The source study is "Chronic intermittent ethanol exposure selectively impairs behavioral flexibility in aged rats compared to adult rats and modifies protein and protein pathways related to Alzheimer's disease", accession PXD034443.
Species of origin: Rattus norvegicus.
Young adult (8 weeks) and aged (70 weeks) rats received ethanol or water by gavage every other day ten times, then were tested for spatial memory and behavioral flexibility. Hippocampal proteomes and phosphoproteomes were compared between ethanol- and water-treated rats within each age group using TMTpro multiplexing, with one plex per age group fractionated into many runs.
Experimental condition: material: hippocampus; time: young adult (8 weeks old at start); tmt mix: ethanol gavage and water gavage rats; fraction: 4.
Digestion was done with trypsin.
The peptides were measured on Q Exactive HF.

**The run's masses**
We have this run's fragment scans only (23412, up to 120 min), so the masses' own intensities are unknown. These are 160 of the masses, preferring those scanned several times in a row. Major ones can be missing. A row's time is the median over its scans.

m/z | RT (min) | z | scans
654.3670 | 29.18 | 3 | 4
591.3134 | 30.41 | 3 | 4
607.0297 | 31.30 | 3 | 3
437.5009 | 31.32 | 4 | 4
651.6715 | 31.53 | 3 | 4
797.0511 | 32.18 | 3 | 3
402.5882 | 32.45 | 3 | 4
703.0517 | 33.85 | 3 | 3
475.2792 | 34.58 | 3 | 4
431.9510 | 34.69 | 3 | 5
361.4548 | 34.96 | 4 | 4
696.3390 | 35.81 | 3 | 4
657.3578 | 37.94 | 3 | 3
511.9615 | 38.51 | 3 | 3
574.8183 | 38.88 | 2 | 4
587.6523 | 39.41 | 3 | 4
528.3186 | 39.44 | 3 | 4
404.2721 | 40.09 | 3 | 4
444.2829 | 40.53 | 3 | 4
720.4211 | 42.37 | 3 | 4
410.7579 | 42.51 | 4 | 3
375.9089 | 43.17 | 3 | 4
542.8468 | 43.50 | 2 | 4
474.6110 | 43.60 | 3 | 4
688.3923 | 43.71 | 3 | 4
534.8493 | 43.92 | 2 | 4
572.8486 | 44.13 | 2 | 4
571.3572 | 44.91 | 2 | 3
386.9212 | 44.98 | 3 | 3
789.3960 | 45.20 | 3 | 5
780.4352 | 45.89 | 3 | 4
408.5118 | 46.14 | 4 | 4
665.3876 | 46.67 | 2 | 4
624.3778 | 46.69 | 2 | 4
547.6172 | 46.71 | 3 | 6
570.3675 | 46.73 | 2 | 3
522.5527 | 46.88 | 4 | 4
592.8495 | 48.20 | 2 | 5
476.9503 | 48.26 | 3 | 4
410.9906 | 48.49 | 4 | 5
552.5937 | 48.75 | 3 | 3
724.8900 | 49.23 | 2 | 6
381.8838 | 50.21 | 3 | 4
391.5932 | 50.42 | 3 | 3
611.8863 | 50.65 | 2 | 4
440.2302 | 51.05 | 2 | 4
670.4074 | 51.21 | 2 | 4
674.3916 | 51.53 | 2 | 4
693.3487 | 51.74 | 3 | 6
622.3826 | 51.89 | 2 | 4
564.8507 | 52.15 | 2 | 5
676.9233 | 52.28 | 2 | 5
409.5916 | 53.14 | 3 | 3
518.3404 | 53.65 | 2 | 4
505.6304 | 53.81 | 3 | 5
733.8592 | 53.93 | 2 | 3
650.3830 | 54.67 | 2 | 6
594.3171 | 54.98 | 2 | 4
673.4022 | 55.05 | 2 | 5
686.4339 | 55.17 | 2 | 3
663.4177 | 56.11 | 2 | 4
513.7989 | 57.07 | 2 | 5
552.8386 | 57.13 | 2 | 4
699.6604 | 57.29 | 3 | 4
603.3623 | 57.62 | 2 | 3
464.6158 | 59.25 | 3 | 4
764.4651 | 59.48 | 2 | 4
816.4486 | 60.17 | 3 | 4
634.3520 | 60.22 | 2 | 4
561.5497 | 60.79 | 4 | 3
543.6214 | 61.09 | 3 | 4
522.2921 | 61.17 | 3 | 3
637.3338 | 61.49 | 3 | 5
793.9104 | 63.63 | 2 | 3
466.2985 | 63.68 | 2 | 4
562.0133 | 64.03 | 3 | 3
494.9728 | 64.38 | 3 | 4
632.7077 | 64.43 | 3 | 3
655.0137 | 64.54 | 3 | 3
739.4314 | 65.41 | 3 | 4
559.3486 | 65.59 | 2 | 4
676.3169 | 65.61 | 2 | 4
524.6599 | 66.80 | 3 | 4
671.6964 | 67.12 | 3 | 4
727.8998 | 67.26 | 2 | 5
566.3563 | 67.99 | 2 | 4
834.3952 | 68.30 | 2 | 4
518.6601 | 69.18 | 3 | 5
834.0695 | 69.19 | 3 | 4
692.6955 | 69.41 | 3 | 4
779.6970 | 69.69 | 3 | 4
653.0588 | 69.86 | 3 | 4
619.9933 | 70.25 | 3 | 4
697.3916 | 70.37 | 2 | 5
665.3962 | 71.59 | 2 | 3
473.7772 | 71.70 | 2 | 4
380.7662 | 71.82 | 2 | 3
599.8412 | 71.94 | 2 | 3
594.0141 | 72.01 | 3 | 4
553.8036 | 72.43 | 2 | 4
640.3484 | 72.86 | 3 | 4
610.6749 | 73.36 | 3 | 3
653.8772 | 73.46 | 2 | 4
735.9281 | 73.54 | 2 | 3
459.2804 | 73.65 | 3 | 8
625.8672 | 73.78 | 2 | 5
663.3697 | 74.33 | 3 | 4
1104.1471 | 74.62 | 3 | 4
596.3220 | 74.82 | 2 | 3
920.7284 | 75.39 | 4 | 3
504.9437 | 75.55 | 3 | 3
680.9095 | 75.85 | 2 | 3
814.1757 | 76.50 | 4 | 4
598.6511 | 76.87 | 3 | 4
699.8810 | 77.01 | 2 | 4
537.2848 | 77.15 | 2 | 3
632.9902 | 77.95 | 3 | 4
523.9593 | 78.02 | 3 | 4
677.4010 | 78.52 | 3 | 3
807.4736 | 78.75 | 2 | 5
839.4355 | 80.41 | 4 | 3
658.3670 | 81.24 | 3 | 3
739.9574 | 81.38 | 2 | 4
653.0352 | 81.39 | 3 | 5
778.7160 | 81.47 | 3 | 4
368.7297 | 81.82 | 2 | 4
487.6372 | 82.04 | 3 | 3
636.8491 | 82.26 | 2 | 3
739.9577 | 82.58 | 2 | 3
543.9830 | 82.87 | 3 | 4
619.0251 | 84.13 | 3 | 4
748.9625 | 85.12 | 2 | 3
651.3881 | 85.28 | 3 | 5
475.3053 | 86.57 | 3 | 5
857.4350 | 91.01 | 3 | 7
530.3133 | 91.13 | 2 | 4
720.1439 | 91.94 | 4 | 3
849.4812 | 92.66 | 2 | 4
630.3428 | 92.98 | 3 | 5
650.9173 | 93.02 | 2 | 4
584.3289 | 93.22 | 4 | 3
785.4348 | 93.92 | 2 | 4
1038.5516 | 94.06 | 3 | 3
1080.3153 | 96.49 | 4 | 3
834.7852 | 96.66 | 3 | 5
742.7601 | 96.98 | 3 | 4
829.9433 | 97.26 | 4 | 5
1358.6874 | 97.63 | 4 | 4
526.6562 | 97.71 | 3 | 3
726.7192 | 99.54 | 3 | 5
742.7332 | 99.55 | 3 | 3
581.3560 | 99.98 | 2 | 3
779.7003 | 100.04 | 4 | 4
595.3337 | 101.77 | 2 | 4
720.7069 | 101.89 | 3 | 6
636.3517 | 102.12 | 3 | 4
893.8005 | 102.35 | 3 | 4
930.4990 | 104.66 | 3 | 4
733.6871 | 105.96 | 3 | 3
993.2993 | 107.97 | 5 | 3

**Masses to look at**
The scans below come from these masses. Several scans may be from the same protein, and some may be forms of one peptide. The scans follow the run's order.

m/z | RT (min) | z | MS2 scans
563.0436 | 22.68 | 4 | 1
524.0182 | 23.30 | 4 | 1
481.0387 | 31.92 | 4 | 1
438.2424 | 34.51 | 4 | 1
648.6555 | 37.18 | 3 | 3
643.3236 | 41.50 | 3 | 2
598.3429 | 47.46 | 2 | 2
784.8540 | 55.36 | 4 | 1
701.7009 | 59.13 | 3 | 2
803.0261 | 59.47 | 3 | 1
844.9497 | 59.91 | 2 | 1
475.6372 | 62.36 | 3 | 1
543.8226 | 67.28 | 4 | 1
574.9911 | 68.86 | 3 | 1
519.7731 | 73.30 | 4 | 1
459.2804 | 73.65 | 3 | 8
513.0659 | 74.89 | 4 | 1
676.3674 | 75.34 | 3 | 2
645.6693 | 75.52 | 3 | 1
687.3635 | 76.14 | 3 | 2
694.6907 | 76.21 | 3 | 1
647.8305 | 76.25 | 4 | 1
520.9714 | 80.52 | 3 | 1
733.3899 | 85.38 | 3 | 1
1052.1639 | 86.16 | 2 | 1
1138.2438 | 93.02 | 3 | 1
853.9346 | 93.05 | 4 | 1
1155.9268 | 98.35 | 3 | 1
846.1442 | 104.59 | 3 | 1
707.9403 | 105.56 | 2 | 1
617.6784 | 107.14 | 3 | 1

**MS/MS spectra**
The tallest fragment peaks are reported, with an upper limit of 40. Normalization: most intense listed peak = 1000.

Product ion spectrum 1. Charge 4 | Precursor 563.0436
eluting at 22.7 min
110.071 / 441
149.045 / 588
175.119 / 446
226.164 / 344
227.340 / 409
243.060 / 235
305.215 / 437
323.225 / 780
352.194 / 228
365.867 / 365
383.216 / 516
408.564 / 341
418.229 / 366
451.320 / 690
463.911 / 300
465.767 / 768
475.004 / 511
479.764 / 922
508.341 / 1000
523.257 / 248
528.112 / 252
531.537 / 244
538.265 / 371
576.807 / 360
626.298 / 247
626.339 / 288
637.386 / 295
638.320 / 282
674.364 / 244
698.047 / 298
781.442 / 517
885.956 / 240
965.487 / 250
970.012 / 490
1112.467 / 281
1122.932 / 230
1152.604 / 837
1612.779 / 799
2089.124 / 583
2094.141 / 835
Sequence: [TMTpro]-RIC[Carbamidomethyl]SHHGVC[Carbamidomethyl]SNEGK[TMTpro]
Match confidence: 0.99
Protein: ADAM metallopeptidase domain 11 (Adam11, D4A6U1)
Fragment matches: Imm-H at 110.071 | y1^2 at 226.164 | whole tag at 305.215 | b6^3 at 365.867 | y1 at 451.320 | b5^2 at 479.764 | y2 at 508.341 | b11^3 at 538.265 | b7^2 at 576.807 | b8^2 at 626.339 | y3 at 637.386 | b7 at 1152.604 | b11 at 1612.779

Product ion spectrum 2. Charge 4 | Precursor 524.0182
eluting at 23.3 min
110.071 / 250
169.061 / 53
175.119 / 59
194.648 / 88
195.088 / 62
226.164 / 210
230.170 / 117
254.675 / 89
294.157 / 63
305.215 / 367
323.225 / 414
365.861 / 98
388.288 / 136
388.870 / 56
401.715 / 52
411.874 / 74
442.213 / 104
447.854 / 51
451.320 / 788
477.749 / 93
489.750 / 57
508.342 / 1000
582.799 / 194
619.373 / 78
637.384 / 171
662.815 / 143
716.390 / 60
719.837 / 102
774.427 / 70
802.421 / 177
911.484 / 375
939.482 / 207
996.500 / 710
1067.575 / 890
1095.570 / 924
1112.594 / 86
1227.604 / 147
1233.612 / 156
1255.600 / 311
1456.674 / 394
Relative to scan 1, the neutral mass is about 156.10 Da lighter. Shared peaks include that scan's y1, y1^2, y2 and y3. Shifted by that mass, divided by the ion's charge: that scan's b5^2 to 401.715 (b4^2 here), b7 to 996.500 (b6 here), b11 to 1456.674 (b10 here).
Sequence: [TMTpro]-IC[Carbamidomethyl]SHHGVC[Carbamidomethyl]SNEGK[TMTpro]
Match confidence: 0.99
Protein: ADAM metallopeptidase domain 11 (Adam11, D4A6U1)
Fragment matches: Imm-H at 110.071 | internal-HG at 195.088 | y1^2 at 226.164 | y2^2 at 254.675 | internal-HGV at 294.157 | whole tag at 305.215 | b7^3 at 365.861 | b4^2 at 401.715 | y1 at 451.320 | b6-H2O^2 at 489.750 | y2 at 508.342 | y3-H2O at 619.373 | y3 at 637.384 | b9-H2O^2 at 662.815 | b10-H2O^2 at 719.837 | a4 at 774.427 | b4 at 802.421 | a5 at 911.484 | b5 at 939.482 | b6 at 996.500 | a7 at 1067.575 | b7 at 1095.570 | a8 at 1227.604 | b8 at 1255.600 | b10 at 1456.674

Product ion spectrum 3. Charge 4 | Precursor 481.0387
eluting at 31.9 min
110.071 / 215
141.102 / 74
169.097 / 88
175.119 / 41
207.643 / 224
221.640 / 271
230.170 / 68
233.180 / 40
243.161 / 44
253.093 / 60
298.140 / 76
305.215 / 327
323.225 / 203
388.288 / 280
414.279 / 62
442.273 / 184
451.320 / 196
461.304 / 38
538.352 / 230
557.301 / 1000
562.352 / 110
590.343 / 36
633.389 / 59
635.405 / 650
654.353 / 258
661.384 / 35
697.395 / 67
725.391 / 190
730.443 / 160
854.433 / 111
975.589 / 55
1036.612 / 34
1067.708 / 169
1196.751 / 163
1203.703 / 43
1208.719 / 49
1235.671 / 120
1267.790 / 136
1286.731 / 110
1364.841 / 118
Sequence: [TMTpro]-HDPAEK[TMTpro]PSK[TMTpro]
Match confidence: 0.99
Protein: SECIS binding protein 2-like (Secisbp2l, D4A7V0)
Fragment matches: Imm-H at 110.071 | internal-PA-CO at 141.102 | internal-PA at 169.097 | b1^2 at 221.640 | internal-PAE at 298.140 | whole tag at 305.215 | a1 at 414.279 | b1 at 442.273 | y1 at 451.320 | y2 at 538.352 | b2 at 557.301 | internal-EK[TMTpro] at 562.352 | internal-AEK[TMTpro] at 633.389 | y3 at 635.405 | b3 at 654.353 | a4 at 697.395 | b4 at 725.391 | internal-PAEK[TMTpro] at 730.443 | b5 at 854.433 | y4 at 1067.708 | y5 at 1196.751 | y6 at 1267.790 | b6 at 1286.731 | y7 at 1364.841

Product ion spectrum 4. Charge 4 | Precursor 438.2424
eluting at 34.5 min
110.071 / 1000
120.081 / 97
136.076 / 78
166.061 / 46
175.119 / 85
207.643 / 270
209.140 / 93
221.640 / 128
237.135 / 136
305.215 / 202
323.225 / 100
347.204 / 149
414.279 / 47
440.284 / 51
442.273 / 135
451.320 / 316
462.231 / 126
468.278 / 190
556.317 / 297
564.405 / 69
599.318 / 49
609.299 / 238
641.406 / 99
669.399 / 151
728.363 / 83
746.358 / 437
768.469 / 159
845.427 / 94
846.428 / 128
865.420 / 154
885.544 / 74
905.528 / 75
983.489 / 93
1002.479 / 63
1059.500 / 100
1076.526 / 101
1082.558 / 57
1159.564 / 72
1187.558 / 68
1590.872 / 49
Sequence: [TMTpro]-HNIVHVHFDATR
Match confidence: 0.99
Protein: WD repeat and FYVE domain containing 2 (Wdfy2, D4A0J0)
Fragment matches: Imm-H at 110.071 | Imm-F at 120.081 | y1 at 175.119 | internal-VH-CO at 209.140 | b1^2 at 221.640 | internal-VH at 237.135 | whole tag at 305.215 | y3 at 347.204 | a1 at 414.279 | b1 at 442.273 | y4 at 462.231 | b2 at 556.317 | y5 at 609.299 | a3 at 641.406 | b3 at 669.399 | y6 at 746.358 | b4 at 768.469 | y7 at 845.427 | b5 at 905.528

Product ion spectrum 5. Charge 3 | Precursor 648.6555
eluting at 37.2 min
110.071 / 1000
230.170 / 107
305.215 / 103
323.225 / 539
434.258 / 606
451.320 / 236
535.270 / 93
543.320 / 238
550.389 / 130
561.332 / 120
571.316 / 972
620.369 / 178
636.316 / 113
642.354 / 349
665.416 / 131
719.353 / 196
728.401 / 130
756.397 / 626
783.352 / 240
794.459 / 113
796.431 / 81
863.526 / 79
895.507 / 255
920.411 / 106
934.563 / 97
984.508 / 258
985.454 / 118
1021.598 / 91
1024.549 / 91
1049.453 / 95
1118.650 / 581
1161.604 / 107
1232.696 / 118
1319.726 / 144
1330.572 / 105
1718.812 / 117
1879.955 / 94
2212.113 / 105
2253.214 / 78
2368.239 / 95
Sequence: [TMTpro]-DDTM[Oxidation]HETEDVK[TMTpro]
Match confidence: 0.99
Protein: Cytochrome b-c1 complex subunit 7 (Uqcrb, K3W4V0)
Fragment matches: Imm-H at 110.071 | whole tag at 305.215 | y1 at 451.320 | b2 at 535.270 | y2 at 550.389 | b3 at 636.316 | y3 at 665.416 | b4-CH4SO at 719.353 | b4 at 783.352 | y4 at 794.459 | y5 at 895.507 | b5 at 920.411 | b6-CH4SO at 985.454 | y6 at 1024.549 | b6 at 1049.453 | y7 at 1161.604 | b9-CH4SO at 1330.572

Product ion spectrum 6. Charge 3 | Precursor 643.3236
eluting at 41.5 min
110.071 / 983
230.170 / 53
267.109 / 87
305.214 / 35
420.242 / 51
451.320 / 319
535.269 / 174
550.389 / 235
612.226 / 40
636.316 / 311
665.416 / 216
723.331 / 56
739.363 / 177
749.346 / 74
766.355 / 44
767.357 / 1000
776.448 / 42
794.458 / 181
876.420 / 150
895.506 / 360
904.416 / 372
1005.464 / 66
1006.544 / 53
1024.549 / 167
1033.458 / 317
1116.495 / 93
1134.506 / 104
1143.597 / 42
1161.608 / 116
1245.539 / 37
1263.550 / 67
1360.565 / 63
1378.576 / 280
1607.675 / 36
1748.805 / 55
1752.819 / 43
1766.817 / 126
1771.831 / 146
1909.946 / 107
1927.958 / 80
Against scan 5, this peptide measures about 16.00 Da lighter. Shared peaks include scan 5's b3, y1, y2, y3, y4, y5, y6 and y7. Moved by the same mass: scan 5's b4 to 767.357, b5 to 904.416, b6 to 1033.458.
Sequence: [TMTpro]-DDTMHETEDVK[TMTpro]
Match confidence: 0.99
Protein: Cytochrome b-c1 complex subunit 7 (Uqcrb, K3W4V0)
Fragment matches: Imm-H at 110.071 | internal-HE at 267.109 | whole tag at 305.214 | b1 at 420.242 | y1 at 451.320 | b2 at 535.269 | y2 at 550.389 | b3 at 636.316 | y3 at 665.416 | a4 at 739.363 | b4-H2O at 749.346 | b4 at 767.357 | y4-H2O at 776.448 | y4 at 794.458 | a5 at 876.420 | y5 at 895.506 | b5 at 904.416 | a6 at 1005.464 | y6-H2O at 1006.544 | y6 at 1024.549 | b6 at 1033.458 | b7-H2O at 1116.495 | b7 at 1134.506 | y7-H2O at 1143.597 | y7 at 1161.608 | b8-H2O at 1245.539 | b8 at 1263.550 | b9-H2O at 1360.565 | b9 at 1378.576 | precursor at 1927.958

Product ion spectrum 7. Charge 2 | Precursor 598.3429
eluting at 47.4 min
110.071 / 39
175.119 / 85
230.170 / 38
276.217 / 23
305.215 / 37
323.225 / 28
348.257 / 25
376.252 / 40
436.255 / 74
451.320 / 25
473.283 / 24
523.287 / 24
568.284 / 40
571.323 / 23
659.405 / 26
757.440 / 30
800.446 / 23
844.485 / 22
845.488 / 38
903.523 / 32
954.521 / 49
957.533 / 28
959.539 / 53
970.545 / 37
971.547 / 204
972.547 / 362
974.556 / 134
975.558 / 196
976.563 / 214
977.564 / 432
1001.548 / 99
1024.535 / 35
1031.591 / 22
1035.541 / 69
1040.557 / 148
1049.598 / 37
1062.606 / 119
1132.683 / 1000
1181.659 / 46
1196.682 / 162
Sequence: [TMTpro]-AM[Oxidation]LSANIR
Match confidence: 0.90
Protein: Clathrin heavy chain 1 (Cltc, P11442)
Fragment matches: y1 at 175.119 | whole tag at 305.215 | a1 at 348.257 | b1 at 376.252 | y4 at 473.283 | b2 at 523.287 | b4-CH4SO at 659.405 | b6-CH4SO at 844.485

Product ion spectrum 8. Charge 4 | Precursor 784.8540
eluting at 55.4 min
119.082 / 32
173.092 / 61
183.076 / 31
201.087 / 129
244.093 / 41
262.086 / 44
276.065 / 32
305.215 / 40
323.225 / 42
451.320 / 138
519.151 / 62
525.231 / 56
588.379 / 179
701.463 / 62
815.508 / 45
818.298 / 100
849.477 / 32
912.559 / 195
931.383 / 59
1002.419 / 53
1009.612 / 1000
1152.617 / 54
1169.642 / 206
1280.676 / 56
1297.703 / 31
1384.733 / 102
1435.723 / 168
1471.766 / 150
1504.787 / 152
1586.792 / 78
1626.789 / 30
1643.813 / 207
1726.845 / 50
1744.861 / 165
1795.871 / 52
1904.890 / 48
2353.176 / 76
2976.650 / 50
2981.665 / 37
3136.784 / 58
Sequence: EAVNEC[Carbamidomethyl]DIAETC[Carbamidomethyl]TGDSSQC[Carbamidomethyl]PPNLHK[TMTpro]
Match confidence: 0.99
Protein: ADAM metallopeptidase domain 11 (Adam11, D4A6U1)
Fragment matches: a2 at 173.092 | b2-H2O at 183.076 | b2 at 201.087 | internal-NE at 244.093 | internal-TC[Carbamidomethyl] at 262.086 | internal-C[Carbamidomethyl]D at 276.065 | whole tag at 305.215 | y1 at 451.320 | internal-NEC[Carbamidomethyl]D at 519.151 | b5-H2O at 525.231 | y2 at 588.379 | y3 at 701.463 | y4 at 815.508 | b7 at 818.298 | y5 at 912.559 | b8 at 931.383 | b9 at 1002.419 | y6 at 1009.612 | y7-NH3 at 1152.617 | y7 at 1169.642 | y8-NH3 at 1280.676 | y8 at 1297.703 | y9 at 1384.733 | y10 at 1471.766 | y11 at 1586.792 | y12-NH3 at 1626.789 | y12 at 1643.813 | y13-H2O at 1726.845 | y13 at 1744.861 | y14 at 1904.890

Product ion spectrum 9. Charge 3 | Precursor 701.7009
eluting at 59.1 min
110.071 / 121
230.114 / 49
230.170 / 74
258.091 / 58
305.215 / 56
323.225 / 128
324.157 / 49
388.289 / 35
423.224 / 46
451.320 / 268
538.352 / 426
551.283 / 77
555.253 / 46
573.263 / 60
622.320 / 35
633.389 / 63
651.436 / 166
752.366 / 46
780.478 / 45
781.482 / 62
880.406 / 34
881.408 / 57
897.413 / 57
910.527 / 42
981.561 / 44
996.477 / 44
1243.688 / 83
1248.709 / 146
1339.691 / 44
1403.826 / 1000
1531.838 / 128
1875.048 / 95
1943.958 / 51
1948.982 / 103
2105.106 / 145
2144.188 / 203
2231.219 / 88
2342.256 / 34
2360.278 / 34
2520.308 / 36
Sequence: TQGGAASPPEVQAEELSK[TMTpro]
Match confidence: 0.90
Protein: Golgin B1 (Golgb1, G3V6A8)
Fragment matches: b2 at 230.114 | whole tag at 305.215 | internal-PPE at 324.157 | internal-PPEV at 423.224 | y1 at 451.320 | y2 at 538.352 | internal-PPEVQ at 551.283 | b7-H2O at 555.253 | b7 at 573.263 | internal-PPEVQA at 622.320 | y3 at 651.436 | y4 at 780.478

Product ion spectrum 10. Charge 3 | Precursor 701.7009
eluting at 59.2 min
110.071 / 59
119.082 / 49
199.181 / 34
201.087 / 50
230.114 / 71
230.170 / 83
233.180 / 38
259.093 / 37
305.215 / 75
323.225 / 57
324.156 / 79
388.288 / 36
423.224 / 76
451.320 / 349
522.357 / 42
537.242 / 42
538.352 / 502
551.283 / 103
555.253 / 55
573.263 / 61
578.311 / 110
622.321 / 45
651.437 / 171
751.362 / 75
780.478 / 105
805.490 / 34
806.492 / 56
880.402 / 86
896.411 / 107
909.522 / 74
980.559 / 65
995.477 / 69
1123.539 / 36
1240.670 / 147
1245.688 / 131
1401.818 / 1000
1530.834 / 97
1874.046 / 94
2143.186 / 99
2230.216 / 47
Same precursor as scan 9 and at about the same time. The peaks in common include that scan's b2, b7, y1, y2, y3 and y4.
Sequence: TQGGAASPPEVQAEELSK[TMTpro]
Match confidence: 0.99
Protein: Golgin B1 (Golgb1, G3V6A8)
Fragment matches: b2 at 230.114 | whole tag at 305.215 | internal-PPE at 324.156 | internal-PPEV at 423.224 | y1 at 451.320 | y2 at 538.352 | internal-PPEVQ at 551.283 | b7-H2O at 555.253 | b7 at 573.263 | internal-PPEVQA at 622.321 | y3 at 651.437 | y4 at 780.478 | b10 at 896.411 | y5 at 909.522 | y6 at 980.559 | b11 at 995.477 | b12 at 1123.539 | y11 at 1530.834

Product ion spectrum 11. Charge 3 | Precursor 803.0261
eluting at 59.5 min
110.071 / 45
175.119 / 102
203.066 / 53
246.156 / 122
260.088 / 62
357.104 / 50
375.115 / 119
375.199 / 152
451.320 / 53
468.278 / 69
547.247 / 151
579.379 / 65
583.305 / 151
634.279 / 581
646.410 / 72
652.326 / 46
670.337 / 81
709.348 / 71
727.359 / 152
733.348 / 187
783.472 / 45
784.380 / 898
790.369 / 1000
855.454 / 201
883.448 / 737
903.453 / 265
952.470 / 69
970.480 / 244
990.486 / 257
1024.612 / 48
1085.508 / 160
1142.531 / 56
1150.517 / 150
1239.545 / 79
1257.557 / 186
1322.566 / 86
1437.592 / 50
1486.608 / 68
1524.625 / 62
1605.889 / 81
Sequence: [TMTpro]-YDSGGVSN[Deamidated]GDC[Carbamidomethyl]SLGVSGDEAR
Match confidence: 0.99
Protein: Phosphoinositide phospholipase C (Plcl2, F1M324)
Fragment matches: y1 at 175.119 | internal-DS at 203.066 | y2 at 246.156 | internal-DSG at 260.088 | internal-SN[Deamidated]GD at 375.115 | y3 at 375.199 | b1 at 468.278 | y5 at 547.247 | b2 at 583.305 | y6 at 634.279 | b3-H2O at 652.326 | b3 at 670.337 | b4-H2O at 709.348 | b4 at 727.359 | y7 at 733.348 | b5 at 784.380 | y8 at 790.369 | a6 at 855.454 | b6 at 883.448 | y9 at 903.453 | b7-H2O at 952.470 | b7 at 970.480 | y10 at 990.486 | b8 at 1085.508 | b9 at 1142.531 | y11 at 1150.517 | b10-H2O at 1239.545 | b10 at 1257.557 | y13 at 1322.566 | y14 at 1437.592 | b12-H2O at 1486.608 | y15 at 1524.625

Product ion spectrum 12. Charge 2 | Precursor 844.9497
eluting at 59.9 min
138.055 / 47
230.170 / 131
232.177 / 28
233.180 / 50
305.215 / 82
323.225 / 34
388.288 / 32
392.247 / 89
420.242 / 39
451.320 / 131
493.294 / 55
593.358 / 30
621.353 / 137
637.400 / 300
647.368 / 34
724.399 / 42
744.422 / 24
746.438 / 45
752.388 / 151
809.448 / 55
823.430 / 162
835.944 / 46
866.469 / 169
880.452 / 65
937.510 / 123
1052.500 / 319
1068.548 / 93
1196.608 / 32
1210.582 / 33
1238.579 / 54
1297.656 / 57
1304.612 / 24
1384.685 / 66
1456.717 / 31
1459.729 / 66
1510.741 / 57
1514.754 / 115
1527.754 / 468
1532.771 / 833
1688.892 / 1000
Sequence: [TMTpro]-STQMAGGDWK[TMTpro]
Match confidence: 0.99
Protein: Protein phosphatase 1, regulatory subunit 13B (Ppp1r13b, A0ABK0LM46)
Fragment matches: whole tag at 305.215 | b1 at 392.247 | y1 at 451.320 | b2 at 493.294 | a3 at 593.358 | b3 at 621.353 | y2 at 637.400 | a4 at 724.399 | b4 at 752.388 | y4 at 809.448 | b5 at 823.430 | precursor-H2O^2 at 835.944 | y5 at 866.469 | b6 at 880.452 | y6 at 937.510 | b8 at 1052.500 | y7 at 1068.548 | y8 at 1196.608 | a9 at 1210.582 | b9 at 1238.579 | y9 at 1297.656 | precursor at 1688.892

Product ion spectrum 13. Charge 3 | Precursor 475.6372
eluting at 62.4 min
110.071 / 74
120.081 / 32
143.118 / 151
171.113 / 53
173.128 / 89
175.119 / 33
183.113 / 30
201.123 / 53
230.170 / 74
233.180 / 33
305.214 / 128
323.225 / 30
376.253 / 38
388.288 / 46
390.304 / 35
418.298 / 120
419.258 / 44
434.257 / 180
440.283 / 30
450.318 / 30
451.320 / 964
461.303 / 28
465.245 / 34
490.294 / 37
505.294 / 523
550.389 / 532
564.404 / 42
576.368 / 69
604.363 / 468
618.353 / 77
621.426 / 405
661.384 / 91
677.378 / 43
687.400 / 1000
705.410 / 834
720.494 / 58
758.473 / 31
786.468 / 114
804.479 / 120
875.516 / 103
Sequence: [TMTpro]-EAVTVAVK[TMTpro]
Match confidence: 0.99
Protein: Fibroblast growth factor receptor (Fgfr2, F1LSG7)
Fragment matches: internal-AV-CO at 143.118 | internal-AV at 171.113 | internal-VT-CO at 173.128 | internal-VT-H2O at 183.113 | internal-VT at 201.123 | whole tag at 305.214 | b1 at 434.257 | y1 at 451.320 | b2 at 505.294 | y2 at 550.389 | a3 at 576.368 | b3 at 604.363 | y3 at 621.426 | b4-H2O at 687.400 | b4 at 705.410 | y4 at 720.494 | b5-H2O at 786.468 | b5 at 804.479 | b6 at 875.516

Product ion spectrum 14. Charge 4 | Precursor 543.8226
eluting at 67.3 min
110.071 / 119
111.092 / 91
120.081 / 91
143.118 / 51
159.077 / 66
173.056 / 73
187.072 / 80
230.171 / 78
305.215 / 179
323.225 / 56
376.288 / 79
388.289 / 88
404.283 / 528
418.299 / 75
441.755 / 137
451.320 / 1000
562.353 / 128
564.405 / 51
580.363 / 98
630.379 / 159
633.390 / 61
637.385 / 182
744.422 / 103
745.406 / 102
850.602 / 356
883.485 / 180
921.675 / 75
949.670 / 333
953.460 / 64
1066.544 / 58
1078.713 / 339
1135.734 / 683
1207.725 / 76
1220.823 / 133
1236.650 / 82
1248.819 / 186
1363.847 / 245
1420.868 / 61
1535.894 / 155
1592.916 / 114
Sequence: [TMTpro]-LK[TMTpro]VEGLDGDGEK[TMTpro]
Match confidence: 0.99
Protein: Alpha-2-macroglobulin receptor-associated protein (Lrpap1, Q99068)
Fragment matches: internal-EG-CO at 159.077 | internal-DG at 173.056 | internal-EG at 187.072 | whole tag at 305.215 | b1 at 418.299 | y1 at 451.320 | y2-H2O at 562.353 | y2 at 580.363 | y3 at 637.385 | b2 at 850.602 | a3 at 921.675 | b3 at 949.670 | b4 at 1078.713 | b5 at 1135.734 | a6 at 1220.823 | b6 at 1248.819 | b7 at 1363.847 | b8 at 1420.868 | b9 at 1535.894 | b10 at 1592.916

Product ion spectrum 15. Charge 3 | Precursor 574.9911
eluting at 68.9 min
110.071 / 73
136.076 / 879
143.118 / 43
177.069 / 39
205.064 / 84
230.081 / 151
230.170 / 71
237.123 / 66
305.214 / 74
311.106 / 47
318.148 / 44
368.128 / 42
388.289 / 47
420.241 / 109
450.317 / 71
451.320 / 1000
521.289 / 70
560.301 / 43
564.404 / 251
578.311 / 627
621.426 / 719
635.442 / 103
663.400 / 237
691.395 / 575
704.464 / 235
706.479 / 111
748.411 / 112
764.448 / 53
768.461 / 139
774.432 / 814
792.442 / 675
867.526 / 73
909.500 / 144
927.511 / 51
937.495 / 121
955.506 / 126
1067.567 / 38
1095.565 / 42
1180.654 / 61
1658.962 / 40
Sequence: [TMTpro]-DTGITYM[Oxidation]GIK[TMTpro]
Match confidence: 0.99
Protein: Dual specificity protein phosphatase (Dusp3, A0ABK0LDS2)
Fragment matches: Imm-Y at 136.076 | internal-M[Oxidation]G-CO at 177.069 | internal-M[Oxidation]G at 205.064 | whole tag at 305.214 | internal-YM[Oxidation] at 311.106 | internal-M[Oxidation]GI at 318.148 | internal-YM[Oxidation]G at 368.128 | b1 at 420.241 | y1 at 451.320 | b2 at 521.289 | b3-H2O at 560.301 | y2 at 564.404 | b3 at 578.311 | y3 at 621.426 | a4 at 663.400 | b4 at 691.395 | y4-CH4SO at 704.464 | a5 at 764.448 | y4 at 768.461 | b5-H2O at 774.432 | b5 at 792.442 | y5-CH4SO at 867.526 | a6 at 927.511 | b6-H2O at 937.495 | b6 at 955.506 | b8-CH4SO at 1095.565

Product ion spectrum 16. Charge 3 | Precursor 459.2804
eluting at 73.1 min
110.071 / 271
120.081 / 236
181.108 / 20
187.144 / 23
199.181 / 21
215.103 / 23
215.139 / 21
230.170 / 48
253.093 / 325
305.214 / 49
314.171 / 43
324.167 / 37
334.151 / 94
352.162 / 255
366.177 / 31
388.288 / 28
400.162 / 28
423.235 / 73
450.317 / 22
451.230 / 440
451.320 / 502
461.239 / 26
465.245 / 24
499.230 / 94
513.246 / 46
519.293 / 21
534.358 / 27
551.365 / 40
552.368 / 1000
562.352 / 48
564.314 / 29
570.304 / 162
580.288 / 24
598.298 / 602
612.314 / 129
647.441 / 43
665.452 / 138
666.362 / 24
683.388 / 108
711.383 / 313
Sequence: HDVVFLITK[TMTpro]
Match confidence: 0.99
Protein: Clathrin heavy chain 1 (Cltc, P11442)
Fragment matches: Imm-H at 110.071 | Imm-F at 120.081 | internal-IT-CO at 187.144 | internal-DV at 215.103 | internal-IT at 215.139 | b2 at 253.093 | whole tag at 305.214 | internal-DVV at 314.171 | a3 at 324.167 | b3-H2O at 334.151 | b3 at 352.162 | a4 at 423.235 | b4 at 451.230 | y1 at 451.320 | internal-DVVF at 461.239 | y2-H2O at 534.358 | y2 at 552.368 | a5 at 570.304 | b5-H2O at 580.288 | b5 at 598.298 | y3-H2O at 647.441 | y3 at 665.452 | a6 at 683.388 | b6 at 711.383

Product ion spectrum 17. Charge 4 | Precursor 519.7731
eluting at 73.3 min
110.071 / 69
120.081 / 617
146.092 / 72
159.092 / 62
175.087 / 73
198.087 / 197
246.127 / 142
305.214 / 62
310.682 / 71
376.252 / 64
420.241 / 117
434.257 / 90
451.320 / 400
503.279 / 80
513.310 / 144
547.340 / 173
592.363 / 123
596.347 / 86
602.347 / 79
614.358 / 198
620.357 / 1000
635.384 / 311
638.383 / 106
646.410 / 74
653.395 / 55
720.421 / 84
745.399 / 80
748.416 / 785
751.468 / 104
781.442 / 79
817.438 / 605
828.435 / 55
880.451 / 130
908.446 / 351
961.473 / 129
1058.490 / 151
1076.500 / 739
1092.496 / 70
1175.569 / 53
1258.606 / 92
Sequence: [TMTpro]-AHTMTDDVTFW[Oxidation]K[TMTpro]
Match confidence: 0.99
Protein: Clathrin heavy chain 1 (Cltc, P11442)
Fragment matches: Imm-H at 110.071 | Imm-F at 120.081 | Imm-W at 159.092 | whole tag at 305.214 | b1 at 376.252 | y1 at 451.320 | b2 at 513.310 | b3-H2O at 596.347 | b3 at 614.358 | y2-H2O at 635.384 | y2 at 653.395 | b4 at 745.399 | b5-H2O at 828.435 | b6 at 961.473 | b7-H2O at 1058.490 | b7 at 1076.500 | b8 at 1175.569 | b9-H2O at 1258.606

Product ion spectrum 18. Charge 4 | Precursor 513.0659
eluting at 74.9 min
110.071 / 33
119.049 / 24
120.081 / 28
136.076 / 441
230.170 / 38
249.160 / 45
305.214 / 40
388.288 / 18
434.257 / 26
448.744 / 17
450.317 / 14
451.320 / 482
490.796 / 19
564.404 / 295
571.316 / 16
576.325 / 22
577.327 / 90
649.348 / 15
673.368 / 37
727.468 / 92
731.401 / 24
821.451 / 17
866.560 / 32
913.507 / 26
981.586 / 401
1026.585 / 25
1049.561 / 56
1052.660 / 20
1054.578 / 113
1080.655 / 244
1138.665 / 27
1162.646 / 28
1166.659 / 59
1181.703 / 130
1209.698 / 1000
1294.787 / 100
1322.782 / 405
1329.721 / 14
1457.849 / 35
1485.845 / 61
Sequence: [TMTpro]-EK[TMTpro]DVELYLK[TMTpro]
Match confidence: 0.99
Protein: TBC1 domain family, member 13 (Tbc1d13, A0ABK0LAM5)
Fragment matches: Imm-Y at 136.076 | whole tag at 305.214 | b1 at 434.257 | y1 at 451.320 | y2 at 564.404 | y3 at 727.468 | b2 at 866.560 | b3 at 981.586 | a4 at 1052.660 | b4 at 1080.655 | y7-NH3 at 1166.659 | a5 at 1181.703 | b5 at 1209.698 | a6 at 1294.787 | b6 at 1322.782 | a7 at 1457.849 | b7 at 1485.845

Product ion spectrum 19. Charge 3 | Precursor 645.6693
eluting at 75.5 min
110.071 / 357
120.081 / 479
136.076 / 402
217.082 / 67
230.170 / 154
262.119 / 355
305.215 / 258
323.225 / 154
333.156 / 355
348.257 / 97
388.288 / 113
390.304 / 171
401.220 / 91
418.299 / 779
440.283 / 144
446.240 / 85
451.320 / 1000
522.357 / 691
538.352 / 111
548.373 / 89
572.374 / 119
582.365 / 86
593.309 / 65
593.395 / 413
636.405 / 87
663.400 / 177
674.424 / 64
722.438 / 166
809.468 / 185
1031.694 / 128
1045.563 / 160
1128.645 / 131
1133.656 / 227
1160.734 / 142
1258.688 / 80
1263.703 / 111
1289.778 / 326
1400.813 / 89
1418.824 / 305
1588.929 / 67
Sequence: FNALFAQGNYSEAAK[TMTpro]
Match confidence: 0.99
Protein: Clathrin heavy chain 1 (Cltc, P11442)
Fragment matches: Imm-F at 120.081 | Imm-Y at 136.076 | internal-SE at 217.082 | b2 at 262.119 | whole tag at 305.215 | b3 at 333.156 | b4 at 446.240 | y1 at 451.320 | y2 at 522.357 | b5 at 593.309 | y3 at 593.395 | y4 at 722.438 | y5 at 809.468

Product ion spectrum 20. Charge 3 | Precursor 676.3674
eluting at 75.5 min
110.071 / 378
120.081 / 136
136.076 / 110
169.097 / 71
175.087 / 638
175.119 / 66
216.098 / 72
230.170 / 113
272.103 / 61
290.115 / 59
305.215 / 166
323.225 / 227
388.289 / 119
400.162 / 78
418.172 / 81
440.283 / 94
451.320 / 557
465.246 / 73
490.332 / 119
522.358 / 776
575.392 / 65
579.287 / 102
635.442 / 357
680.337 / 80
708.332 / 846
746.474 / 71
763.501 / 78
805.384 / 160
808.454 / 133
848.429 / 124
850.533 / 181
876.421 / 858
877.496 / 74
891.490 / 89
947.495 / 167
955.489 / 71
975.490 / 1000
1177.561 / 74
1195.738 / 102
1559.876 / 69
Sequence: [TMTpro]-C[Carbamidomethyl]NEPAVW[Oxidation]SQLAK[TMTpro]
Match confidence: 0.90
Protein: Clathrin heavy chain 1 (Cltc, P11442)
Fragment matches: internal-PA at 169.097 | internal-SQ at 216.098 | internal-W[Oxidation]S-H2O at 272.103 | internal-W[Oxidation]S at 290.115 | whole tag at 305.215 | internal-W[Oxidation]SQ-H2O at 400.162 | internal-W[Oxidation]SQ at 418.172 | y1 at 451.320 | b1 at 465.246 | y2 at 522.358 | b2 at 579.287 | y3 at 635.442 | a3 at 680.337 | b3 at 708.332 | y4-NH3 at 746.474 | y4 at 763.501 | b4 at 805.384 | a5 at 848.429 | y5 at 850.533 | b5 at 876.421 | a6 at 947.495 | b6 at 975.490 | b7 at 1177.561

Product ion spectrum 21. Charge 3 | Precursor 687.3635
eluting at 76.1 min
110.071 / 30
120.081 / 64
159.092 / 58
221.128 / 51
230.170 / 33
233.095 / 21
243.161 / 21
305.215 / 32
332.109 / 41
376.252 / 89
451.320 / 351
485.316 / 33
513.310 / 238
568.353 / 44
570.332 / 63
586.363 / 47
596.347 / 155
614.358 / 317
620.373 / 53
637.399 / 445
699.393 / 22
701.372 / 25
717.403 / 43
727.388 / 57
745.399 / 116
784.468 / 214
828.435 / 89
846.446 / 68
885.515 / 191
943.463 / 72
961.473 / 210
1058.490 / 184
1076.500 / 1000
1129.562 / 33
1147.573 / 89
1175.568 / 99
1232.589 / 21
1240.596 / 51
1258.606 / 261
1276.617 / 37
Relative to scan 17, this peptide measures about 15.99 Da lighter. The peaks in common include that scan's b1, b2, b3, b4, b6, b7, b8 and y1. Shifted by that mass: that scan's y2 to 637.399.
Sequence: [TMTpro]-AHTMTDDVTFWK[TMTpro]
Match confidence: 0.99
Protein: Clathrin heavy chain 1 (Cltc, P11442)
Fragment matches: Imm-H at 110.071 | Imm-F at 120.081 | Imm-W at 159.092 | internal-TM at 233.095 | whole tag at 305.215 | internal-TDD at 332.109 | b1 at 376.252 | y1 at 451.320 | a2 at 485.316 | b2 at 513.310 | a3 at 586.363 | b3-H2O at 596.347 | b3 at 614.358 | y2-NH3 at 620.373 | y2 at 637.399 | a4 at 717.403 | b4-H2O at 727.388 | b4 at 745.399 | y3 at 784.468 | b5-H2O at 828.435 | b5 at 846.446 | y4 at 885.515 | b6-H2O at 943.463 | b6 at 961.473 | b7-H2O at 1058.490 | b7 at 1076.500 | a8 at 1147.573 | b8 at 1175.568 | b9-H2O at 1258.606 | b9 at 1276.617

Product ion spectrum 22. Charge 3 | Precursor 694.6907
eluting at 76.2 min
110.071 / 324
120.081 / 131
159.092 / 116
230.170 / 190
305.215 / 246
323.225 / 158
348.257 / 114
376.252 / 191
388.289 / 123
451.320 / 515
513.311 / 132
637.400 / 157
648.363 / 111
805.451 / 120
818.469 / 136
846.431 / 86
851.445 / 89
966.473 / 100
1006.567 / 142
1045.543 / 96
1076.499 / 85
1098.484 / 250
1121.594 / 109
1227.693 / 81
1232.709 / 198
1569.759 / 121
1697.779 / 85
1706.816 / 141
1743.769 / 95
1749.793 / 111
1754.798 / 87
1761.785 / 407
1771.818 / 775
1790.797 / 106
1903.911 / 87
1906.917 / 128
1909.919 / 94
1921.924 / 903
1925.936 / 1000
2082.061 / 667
Against scan 21, the neutral mass is about 21.98 Da heavier. Shared peaks include that scan's b1, b2, y1 and y2. Moved by the same mass: scan 21's b7 to 1098.484.
Sequence: [TMTpro]-AHTMTDDVTFWK[TMTpro], carrying a sodium ion in place of a proton (+21.982 Da) at an undetermined site
Match confidence: 0.90
Protein: Clathrin heavy chain 1 (Cltc, P11442)
Fragment matches: Imm-H at 110.071 | Imm-F at 120.081 | Imm-W at 159.092 | whole tag at 305.215 | a1 at 348.257 | b1 at 376.252 | y1 at 451.320 | b2 at 513.311 | y2 at 637.400 | b7 at 1098.484 | y6 at 1121.594 | y10 at 1569.759 | y11 at 1706.816 | precursor at 2082.061

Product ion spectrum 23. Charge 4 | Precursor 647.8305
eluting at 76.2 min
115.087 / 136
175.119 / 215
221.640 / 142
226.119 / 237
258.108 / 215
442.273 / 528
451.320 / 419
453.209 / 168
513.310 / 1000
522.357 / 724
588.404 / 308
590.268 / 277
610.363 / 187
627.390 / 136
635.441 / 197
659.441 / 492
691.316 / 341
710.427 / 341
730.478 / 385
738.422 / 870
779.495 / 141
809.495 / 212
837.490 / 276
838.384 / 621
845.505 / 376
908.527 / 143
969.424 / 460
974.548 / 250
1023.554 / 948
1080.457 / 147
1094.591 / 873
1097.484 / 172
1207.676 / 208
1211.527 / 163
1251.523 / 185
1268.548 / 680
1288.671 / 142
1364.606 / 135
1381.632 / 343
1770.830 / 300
Sequence: [TMTpro]-HAPQVADAILGNQMFTHYDR
Match confidence: 0.99
Protein: Clathrin heavy chain 1 (Cltc, P11442)
Fragment matches: y1 at 175.119 | b1^2 at 221.640 | internal-PQ at 226.119 | internal-ADA at 258.108 | b1 at 442.273 | y3 at 453.209 | b2 at 513.310 | y4 at 590.268 | b3 at 610.363 | y5 at 691.316 | a4 at 710.427 | b4 at 738.422 | a5 at 809.495 | b5 at 837.490 | y6 at 838.384 | b6 at 908.527 | y7 at 969.424 | b7 at 1023.554 | y8-NH3 at 1080.457 | b8 at 1094.591 | y8 at 1097.484 | b9 at 1207.676 | y9 at 1211.527 | y10-NH3 at 1251.523 | y10 at 1268.548 | y11-NH3 at 1364.606 | y11 at 1381.632

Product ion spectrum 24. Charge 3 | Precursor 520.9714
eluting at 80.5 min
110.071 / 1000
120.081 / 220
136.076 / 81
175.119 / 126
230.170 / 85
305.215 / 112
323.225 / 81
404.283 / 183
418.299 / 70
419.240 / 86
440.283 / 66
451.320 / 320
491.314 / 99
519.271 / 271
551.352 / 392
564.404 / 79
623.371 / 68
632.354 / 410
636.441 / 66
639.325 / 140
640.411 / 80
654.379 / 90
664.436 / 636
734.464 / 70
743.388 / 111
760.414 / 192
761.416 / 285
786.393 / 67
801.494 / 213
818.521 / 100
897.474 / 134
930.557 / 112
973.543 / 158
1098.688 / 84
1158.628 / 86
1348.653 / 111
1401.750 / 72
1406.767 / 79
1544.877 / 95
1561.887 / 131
Sequence: [TMTpro]-VFLHQIAAAMR
Match confidence: 0.99
Protein: non-specific serine/threonine protein kinase (Ulk2, A0A8I6ALB0)
Fragment matches: Imm-H at 110.071 | Imm-F at 120.081 | y1 at 175.119 | whole tag at 305.215 | b1 at 404.283 | y5 at 519.271 | b2 at 551.352 | y6 at 632.354 | a3 at 636.441 | b3 at 664.436 | y7-NH3 at 743.388 | y7 at 760.414 | b4 at 801.494 | y8 at 897.474

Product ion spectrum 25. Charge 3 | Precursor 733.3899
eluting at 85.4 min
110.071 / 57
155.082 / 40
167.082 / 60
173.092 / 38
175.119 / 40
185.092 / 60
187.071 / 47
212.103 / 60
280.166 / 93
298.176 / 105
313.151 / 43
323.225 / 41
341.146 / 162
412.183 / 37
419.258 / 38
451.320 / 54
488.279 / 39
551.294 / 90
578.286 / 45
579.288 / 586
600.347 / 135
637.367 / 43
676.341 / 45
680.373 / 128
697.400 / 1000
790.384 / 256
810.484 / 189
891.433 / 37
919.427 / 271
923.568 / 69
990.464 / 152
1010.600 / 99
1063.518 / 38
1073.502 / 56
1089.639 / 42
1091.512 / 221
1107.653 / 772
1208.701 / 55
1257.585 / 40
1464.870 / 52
Sequence: [TMTpro]-GGC[Carbamidomethyl]PGGEATPSLLPPLGGTR
Match confidence: 0.99
Protein: Transcription factor BTF3 (Btf3, A6I541)
Fragment matches: internal-PG at 155.082 | internal-PS-H2O at 167.082 | internal-AT at 173.092 | y1 at 175.119 | internal-PS at 185.092 | internal-GE at 187.071 | internal-PGG at 212.103 | internal-PSL-H2O at 280.166 | internal-PSL at 298.176 | internal-PGGE at 341.146 | internal-PGGEA at 412.183 | b2 at 419.258 | a3 at 551.294 | b3 at 579.288 | y6 at 600.347 | b4 at 676.341 | y7-NH3 at 680.373 | y7 at 697.400 | b6 at 790.384 | y8 at 810.484 | a7 at 891.433 | b7 at 919.427 | y9 at 923.568 | b8 at 990.464 | y10 at 1010.600 | a9 at 1063.518 | b9-H2O at 1073.502 | y11-H2O at 1089.639 | b9 at 1091.512 | y11 at 1107.653 | y12 at 1208.701 | b11-H2O at 1257.585

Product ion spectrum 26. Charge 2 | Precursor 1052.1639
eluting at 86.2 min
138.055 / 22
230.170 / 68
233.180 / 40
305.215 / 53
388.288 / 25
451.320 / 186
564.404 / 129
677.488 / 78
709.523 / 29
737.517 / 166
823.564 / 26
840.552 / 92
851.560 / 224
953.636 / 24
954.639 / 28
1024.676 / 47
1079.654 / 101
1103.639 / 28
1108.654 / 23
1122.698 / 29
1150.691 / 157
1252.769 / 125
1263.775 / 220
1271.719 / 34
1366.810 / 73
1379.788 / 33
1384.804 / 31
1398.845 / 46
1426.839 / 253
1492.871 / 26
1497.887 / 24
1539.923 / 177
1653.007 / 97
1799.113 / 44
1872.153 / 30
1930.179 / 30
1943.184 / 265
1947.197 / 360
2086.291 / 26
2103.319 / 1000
Sequence: [TMTpro]-K[TMTpro]NPMALYILK[TMTpro]
Match confidence: 0.99
Protein: Hepatic and glial cell adhesion molecule (Hepacam, A0A8I6B3X3)
Fragment matches: whole tag at 305.215 | y1 at 451.320 | y2 at 564.404 | y3 at 677.488 | a1 at 709.523 | b1 at 737.517 | a2 at 823.564 | y4 at 840.552 | b2 at 851.560 | y5 at 953.636 | y5 iso1 at 954.639 | y6 at 1024.676 | b4 at 1079.654 | a5 at 1122.698 | b5 at 1150.691 | y8 at 1252.769 | b6 at 1263.775 | y9 at 1366.810 | a7 at 1398.845 | b7 at 1426.839 | b8 at 1539.923 | b9 at 1653.007 | precursor at 2103.319

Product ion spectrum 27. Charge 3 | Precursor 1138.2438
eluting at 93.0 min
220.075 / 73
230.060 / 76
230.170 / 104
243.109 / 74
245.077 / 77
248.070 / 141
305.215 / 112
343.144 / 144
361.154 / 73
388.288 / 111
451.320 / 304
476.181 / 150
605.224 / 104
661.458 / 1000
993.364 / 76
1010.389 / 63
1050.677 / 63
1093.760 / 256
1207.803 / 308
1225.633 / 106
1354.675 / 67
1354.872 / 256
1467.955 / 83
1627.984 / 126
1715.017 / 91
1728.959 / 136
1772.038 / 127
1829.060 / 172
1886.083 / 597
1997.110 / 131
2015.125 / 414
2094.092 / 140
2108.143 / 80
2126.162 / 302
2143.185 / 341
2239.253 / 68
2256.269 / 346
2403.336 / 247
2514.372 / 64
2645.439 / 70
Sequence: C[Carbamidomethyl]SIDEYNQFLQEGGGSC[Carbamidomethyl]LFNK[TMTpro]PLK[TMTpro]
Match confidence: 0.99
Protein: ADAM metallopeptidase domain 11 (Adam11, D4A6U1)
Fragment matches: a2 at 220.075 | b2-H2O at 230.060 | internal-NQ at 243.109 | internal-DE at 245.077 | b2 at 248.070 | whole tag at 305.215 | b3-H2O at 343.144 | b3 at 361.154 | y1 at 451.320 | b4 at 476.181 | b5 at 605.224 | y3 at 661.458 | b8-NH3 at 993.364 | b8 at 1010.389 | y4 at 1093.760 | y5 at 1207.803 | y6 at 1354.872 | y7 at 1467.955 | y8 at 1627.984 | y9 at 1715.017 | y10 at 1772.038 | y11 at 1829.060 | y12 at 1886.083 | y13-H2O at 1997.110 | y13 at 2015.125 | y14-NH3 at 2126.162 | y14 at 2143.185 | y15-NH3 at 2239.253 | y15 at 2256.269 | y16 at 2403.336 | y17-NH3 at 2514.372 | y18 at 2645.439

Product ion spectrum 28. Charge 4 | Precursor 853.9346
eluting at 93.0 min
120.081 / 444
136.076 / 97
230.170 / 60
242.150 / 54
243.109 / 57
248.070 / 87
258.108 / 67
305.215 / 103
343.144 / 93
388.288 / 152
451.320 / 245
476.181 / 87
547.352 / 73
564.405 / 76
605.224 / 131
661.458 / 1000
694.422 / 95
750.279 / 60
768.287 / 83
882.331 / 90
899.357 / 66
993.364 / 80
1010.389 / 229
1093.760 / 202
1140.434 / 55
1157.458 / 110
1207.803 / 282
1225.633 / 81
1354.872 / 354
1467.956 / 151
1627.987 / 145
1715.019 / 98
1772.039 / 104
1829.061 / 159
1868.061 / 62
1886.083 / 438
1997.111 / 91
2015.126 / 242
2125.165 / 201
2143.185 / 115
The same neutral mass as scan 27, in a different charge state and at about the same time. Shared peaks include scan 27's y7, y8, y9, y10, y11, y12, y13 and y14.
Sequence: C[Carbamidomethyl]SIDEYNQFLQEGGGSC[Carbamidomethyl]LFNK[TMTpro]PLK[TMTpro]
Match confidence: 0.99
Protein: ADAM metallopeptidase domain 11 (Adam11, D4A6U1)
Fragment matches: Imm-F at 120.081 | Imm-Y at 136.076 | internal-LQ at 242.150 | internal-NQ at 243.109 | b2 at 248.070 | internal-QE at 258.108 | whole tag at 305.215 | b3-H2O at 343.144 | y1 at 451.320 | b4 at 476.181 | internal-NK[TMTpro] at 547.352 | y2 at 564.405 | b5 at 605.224 | y3 at 661.458 | internal-FNK[TMTpro] at 694.422 | b6-H2O at 750.279 | b6 at 768.287 | b7 at 882.331 | b8-NH3 at 993.364 | b8 at 1010.389 | y4 at 1093.760 | b9-NH3 at 1140.434 | b9 at 1157.458 | y5 at 1207.803 | y6 at 1354.872 | y7 at 1467.956 | y8 at 1627.987 | y9 at 1715.019 | y10 at 1772.039 | y11 at 1829.061 | y12-H2O at 1868.061 | y12 at 1886.083 | y13-H2O at 1997.111 | y13 at 2015.126 | y14-H2O at 2125.165 | y14 at 2143.185

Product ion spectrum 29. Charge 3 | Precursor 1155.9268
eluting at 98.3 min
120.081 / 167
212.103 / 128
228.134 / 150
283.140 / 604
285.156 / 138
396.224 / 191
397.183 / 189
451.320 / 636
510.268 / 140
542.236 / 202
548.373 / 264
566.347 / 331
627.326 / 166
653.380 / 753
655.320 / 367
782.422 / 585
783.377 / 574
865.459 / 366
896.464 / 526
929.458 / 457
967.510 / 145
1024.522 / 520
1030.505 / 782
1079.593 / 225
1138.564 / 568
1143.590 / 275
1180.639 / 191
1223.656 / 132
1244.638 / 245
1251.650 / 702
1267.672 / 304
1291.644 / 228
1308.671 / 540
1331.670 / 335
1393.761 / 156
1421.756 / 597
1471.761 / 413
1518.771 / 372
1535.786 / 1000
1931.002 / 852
Sequence: FQEHLQLQNLGINPANIGFSTLTM[Oxidation]ESDK[TMTpro]
Match confidence: 0.99
Protein: Clathrin heavy chain 1 (Cltc, P11442)
Fragment matches: Imm-F at 120.081 | internal-NP at 212.103 | internal-NL at 228.134 | internal-NPA at 283.140 | internal-NLG at 285.156 | internal-INPA at 396.224 | internal-NPAN at 397.183 | y1 at 451.320 | b4 at 542.236 | y2 at 566.347 | a5 at 627.326 | y3 at 653.380 | b5 at 655.320 | y4 at 782.422 | b6 at 783.377 | y5-CH4SO at 865.459 | b7 at 896.464 | y5 at 929.458 | b8 at 1024.522 | y6 at 1030.505 | y7-CH4SO at 1079.593 | b9 at 1138.564 | y7 at 1143.590 | y8-CH4SO at 1180.639 | a10 at 1223.656 | y8 at 1244.638 | b10 at 1251.650 | y9-CH4SO at 1267.672 | b11-NH3 at 1291.644 | b11 at 1308.671 | y9 at 1331.670 | a12 at 1393.761 | b12 at 1421.756 | y11-CH4SO at 1471.761 | b13-NH3 at 1518.771 | b13 at 1535.786 | b17 at 1931.002

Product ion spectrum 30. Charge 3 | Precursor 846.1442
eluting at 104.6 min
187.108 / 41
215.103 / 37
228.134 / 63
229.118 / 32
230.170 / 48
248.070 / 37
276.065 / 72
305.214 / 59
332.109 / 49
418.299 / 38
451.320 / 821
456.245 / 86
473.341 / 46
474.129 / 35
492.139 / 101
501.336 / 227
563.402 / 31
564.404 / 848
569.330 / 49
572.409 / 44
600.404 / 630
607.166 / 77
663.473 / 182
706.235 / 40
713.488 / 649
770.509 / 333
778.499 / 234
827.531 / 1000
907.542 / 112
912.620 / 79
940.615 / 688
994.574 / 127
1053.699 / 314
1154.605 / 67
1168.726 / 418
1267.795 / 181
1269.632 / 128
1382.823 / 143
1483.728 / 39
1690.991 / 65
Sequence: [TMTpro]-PVVIGGLLDVDC[Carbamidomethyl]SEDVIK[TMTpro]
Match confidence: 0.99
Protein: Clathrin heavy chain 1 (Cltc, P11442)
Fragment matches: internal-DV-CO at 187.108 | internal-DV at 215.103 | internal-IGG at 228.134 | internal-LD at 229.118 | internal-C[Carbamidomethyl]S at 248.070 | internal-DC[Carbamidomethyl] at 276.065 | whole tag at 305.214 | internal-SED at 332.109 | y1 at 451.320 | a2 at 473.341 | internal-DC[Carbamidomethyl]SE at 492.139 | b2 at 501.336 | y2 at 564.404 | a3 at 572.409 | b3 at 600.404 | y3 at 663.473 | b4 at 713.488 | b5 at 770.509 | y4 at 778.499 | b6 at 827.531 | y5 at 907.542 | a7 at 912.620 | b7 at 940.615 | y6 at 994.574 | b8 at 1053.699 | y7 at 1154.605 | b9 at 1168.726 | b10 at 1267.795 | y8 at 1269.632 | b11 at 1382.823 | y10 at 1483.728

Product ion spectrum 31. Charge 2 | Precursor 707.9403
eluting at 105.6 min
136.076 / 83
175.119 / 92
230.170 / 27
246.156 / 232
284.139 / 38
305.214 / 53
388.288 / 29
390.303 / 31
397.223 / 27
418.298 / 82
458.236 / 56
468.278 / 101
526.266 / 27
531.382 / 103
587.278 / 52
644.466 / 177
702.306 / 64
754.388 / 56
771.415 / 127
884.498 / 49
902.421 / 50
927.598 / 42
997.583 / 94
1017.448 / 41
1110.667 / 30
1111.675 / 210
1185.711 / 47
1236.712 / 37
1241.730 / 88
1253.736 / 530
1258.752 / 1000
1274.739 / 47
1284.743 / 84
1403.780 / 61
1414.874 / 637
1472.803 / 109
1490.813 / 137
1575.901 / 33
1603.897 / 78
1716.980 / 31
Sequence: [TMTpro]-LLLPWLEAR
Match confidence: 0.99
Protein: Clathrin heavy chain 1 (Cltc, P11442)
Fragment matches: y1 at 175.119 | y2 at 246.156 | whole tag at 305.214 | a1 at 390.303 | internal-LPW at 397.223 | b1 at 418.298 | internal-PWLE at 526.266 | b2 at 531.382 | b3 at 644.466 | y6-NH3 at 754.388 | y6 at 771.415 | y7 at 884.498 | b5 at 927.598 | y8 at 997.583 | precursor at 1414.874

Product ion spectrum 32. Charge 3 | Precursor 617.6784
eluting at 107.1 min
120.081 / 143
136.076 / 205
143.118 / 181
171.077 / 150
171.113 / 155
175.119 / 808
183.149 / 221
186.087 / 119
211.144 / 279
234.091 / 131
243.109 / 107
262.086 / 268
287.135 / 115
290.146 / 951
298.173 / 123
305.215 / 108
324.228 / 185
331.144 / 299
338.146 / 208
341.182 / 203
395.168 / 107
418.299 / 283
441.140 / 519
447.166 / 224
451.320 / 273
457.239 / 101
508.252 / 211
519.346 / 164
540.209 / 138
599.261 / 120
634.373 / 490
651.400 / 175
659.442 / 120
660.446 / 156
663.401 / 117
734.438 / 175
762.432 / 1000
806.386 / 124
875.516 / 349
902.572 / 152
Sequence: [TMTpro]-LTDQLPLIIVC[Trioxidation]DR
Match confidence: 0.90
Protein: Clathrin heavy chain 1 (Cltc, P11442)
Fragment matches: y1 at 175.119 | internal-LP-CO at 183.149 | internal-LP at 211.144 | y2 at 290.146 | whole tag at 305.215 | internal-LPL at 324.228 | b1 at 418.299 | y3 at 441.140 | b2 at 519.346 | y4 at 540.209 | b3 at 634.373 | a4 at 734.438 | b4 at 762.432 | b5 at 875.516

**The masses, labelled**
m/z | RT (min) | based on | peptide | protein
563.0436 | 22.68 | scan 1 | [TMTpro]-RIC[Carbamidomethyl]SHHGVC[Carbamidomethyl]SNEGK[TMTpro] | Adam11
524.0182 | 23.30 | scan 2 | [TMTpro]-IC[Carbamidomethyl]SHHGVC[Carbamidomethyl]SNEGK[TMTpro] | Adam11
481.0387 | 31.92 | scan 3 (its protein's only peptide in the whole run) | [TMTpro]-HDPAEK[TMTpro]PSK[TMTpro] | Secisbp2l (rests on one peptide)
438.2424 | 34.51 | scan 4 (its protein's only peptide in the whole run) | [TMTpro]-HNIVHVHFDATR | Wdfy2 (rests on one peptide)
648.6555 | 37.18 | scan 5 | [TMTpro]-DDTM[Oxidation]HETEDVK[TMTpro] | Uqcrb
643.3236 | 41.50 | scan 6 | [TMTpro]-DDTMHETEDVK[TMTpro] | Uqcrb
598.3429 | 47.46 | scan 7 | [TMTpro]-AM[Oxidation]LSANIR | Cltc
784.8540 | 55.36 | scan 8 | EAVNEC[Carbamidomethyl]DIAETC[Carbamidomethyl]TGDSSQC[Carbamidomethyl]PPNLHK[TMTpro] | Adam11
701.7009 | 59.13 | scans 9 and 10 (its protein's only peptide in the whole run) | TQGGAASPPEVQAEELSK[TMTpro] | Golgb1 (rests on one peptide)
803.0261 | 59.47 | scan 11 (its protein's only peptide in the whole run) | [TMTpro]-YDSGGVSN[Deamidated]GDC[Carbamidomethyl]SLGVSGDEAR | Plcl2 (rests on one peptide)
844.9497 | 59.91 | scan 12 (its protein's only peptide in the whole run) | [TMTpro]-STQMAGGDWK[TMTpro] | Ppp1r13b (rests on one peptide)
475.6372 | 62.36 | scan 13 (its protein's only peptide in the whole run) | [TMTpro]-EAVTVAVK[TMTpro] | Fgfr2 (rests on one peptide)
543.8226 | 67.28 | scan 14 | [TMTpro]-LK[TMTpro]VEGLDGDGEK[TMTpro] | Lrpap1
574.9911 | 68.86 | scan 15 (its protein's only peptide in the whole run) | [TMTpro]-DTGITYM[Oxidation]GIK[TMTpro] | Dusp3 (rests on one peptide)
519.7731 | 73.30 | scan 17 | [TMTpro]-AHTMTDDVTFW[Oxidation]K[TMTpro] | Cltc
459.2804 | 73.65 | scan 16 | HDVVFLITK[TMTpro] | Cltc
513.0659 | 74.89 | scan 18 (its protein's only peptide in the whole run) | [TMTpro]-EK[TMTpro]DVELYLK[TMTpro] | Tbc1d13 (rests on one peptide)
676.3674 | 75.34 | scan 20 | [TMTpro]-C[Carbamidomethyl]NEPAVW[Oxidation]SQLAK[TMTpro] | Cltc
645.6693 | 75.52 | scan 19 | FNALFAQGNYSEAAK[TMTpro] | Cltc
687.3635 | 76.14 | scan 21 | [TMTpro]-AHTMTDDVTFWK[TMTpro] | Cltc
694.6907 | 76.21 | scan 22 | [TMTpro]-AHTMTDDVTFWK[TMTpro] with a sodium ion in place of a proton (+21.982 Da) (unlocalised) | Cltc
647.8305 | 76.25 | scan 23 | [TMTpro]-HAPQVADAILGNQMFTHYDR | Cltc
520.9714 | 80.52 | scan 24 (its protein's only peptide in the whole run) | [TMTpro]-VFLHQIAAAMR | Ulk2 (rests on one peptide)
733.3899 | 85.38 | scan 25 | [TMTpro]-GGC[Carbamidomethyl]PGGEATPSLLPPLGGTR | Btf3
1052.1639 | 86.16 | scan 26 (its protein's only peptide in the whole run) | [TMTpro]-K[TMTpro]NPMALYILK[TMTpro] | Hepacam (rests on one peptide)
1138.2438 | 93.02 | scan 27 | C[Carbamidomethyl]SIDEYNQFLQEGGGSC[Carbamidomethyl]LFNK[TMTpro]PLK[TMTpro] | Adam11
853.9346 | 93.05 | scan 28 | C[Carbamidomethyl]SIDEYNQFLQEGGGSC[Carbamidomethyl]LFNK[TMTpro]PLK[TMTpro] | Adam11
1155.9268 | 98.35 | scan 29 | FQEHLQLQNLGINPANIGFSTLTM[Oxidation]ESDK[TMTpro] | Cltc
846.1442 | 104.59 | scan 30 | [TMTpro]-PVVIGGLLDVDC[Carbamidomethyl]SEDVIK[TMTpro] | Cltc
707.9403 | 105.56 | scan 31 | [TMTpro]-LLLPWLEAR | Cltc
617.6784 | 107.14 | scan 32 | [TMTpro]-LTDQLPLIIVC[Trioxidation]DR | Cltc

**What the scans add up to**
- Scans 1, 2, 8, 27 and 28: 4 peptides of ADAM metallopeptidase domain 11 (Adam11, D4A6U1). These scans cover residues 382-405, 470-494 and 649-662 of its 794 residues.
- Scans 7, 16, 17, 19, 20, 21, 22, 23, 29, 30, 31 and 32: 10 peptides of Clathrin heavy chain 1 (Cltc, P11442). These scans cover residues 9-36, 101-112, 270-278, 368-382, 591-610, 669-676, 768-780, 813-830, 857-865 and 1102-1113 of its 1675 residues.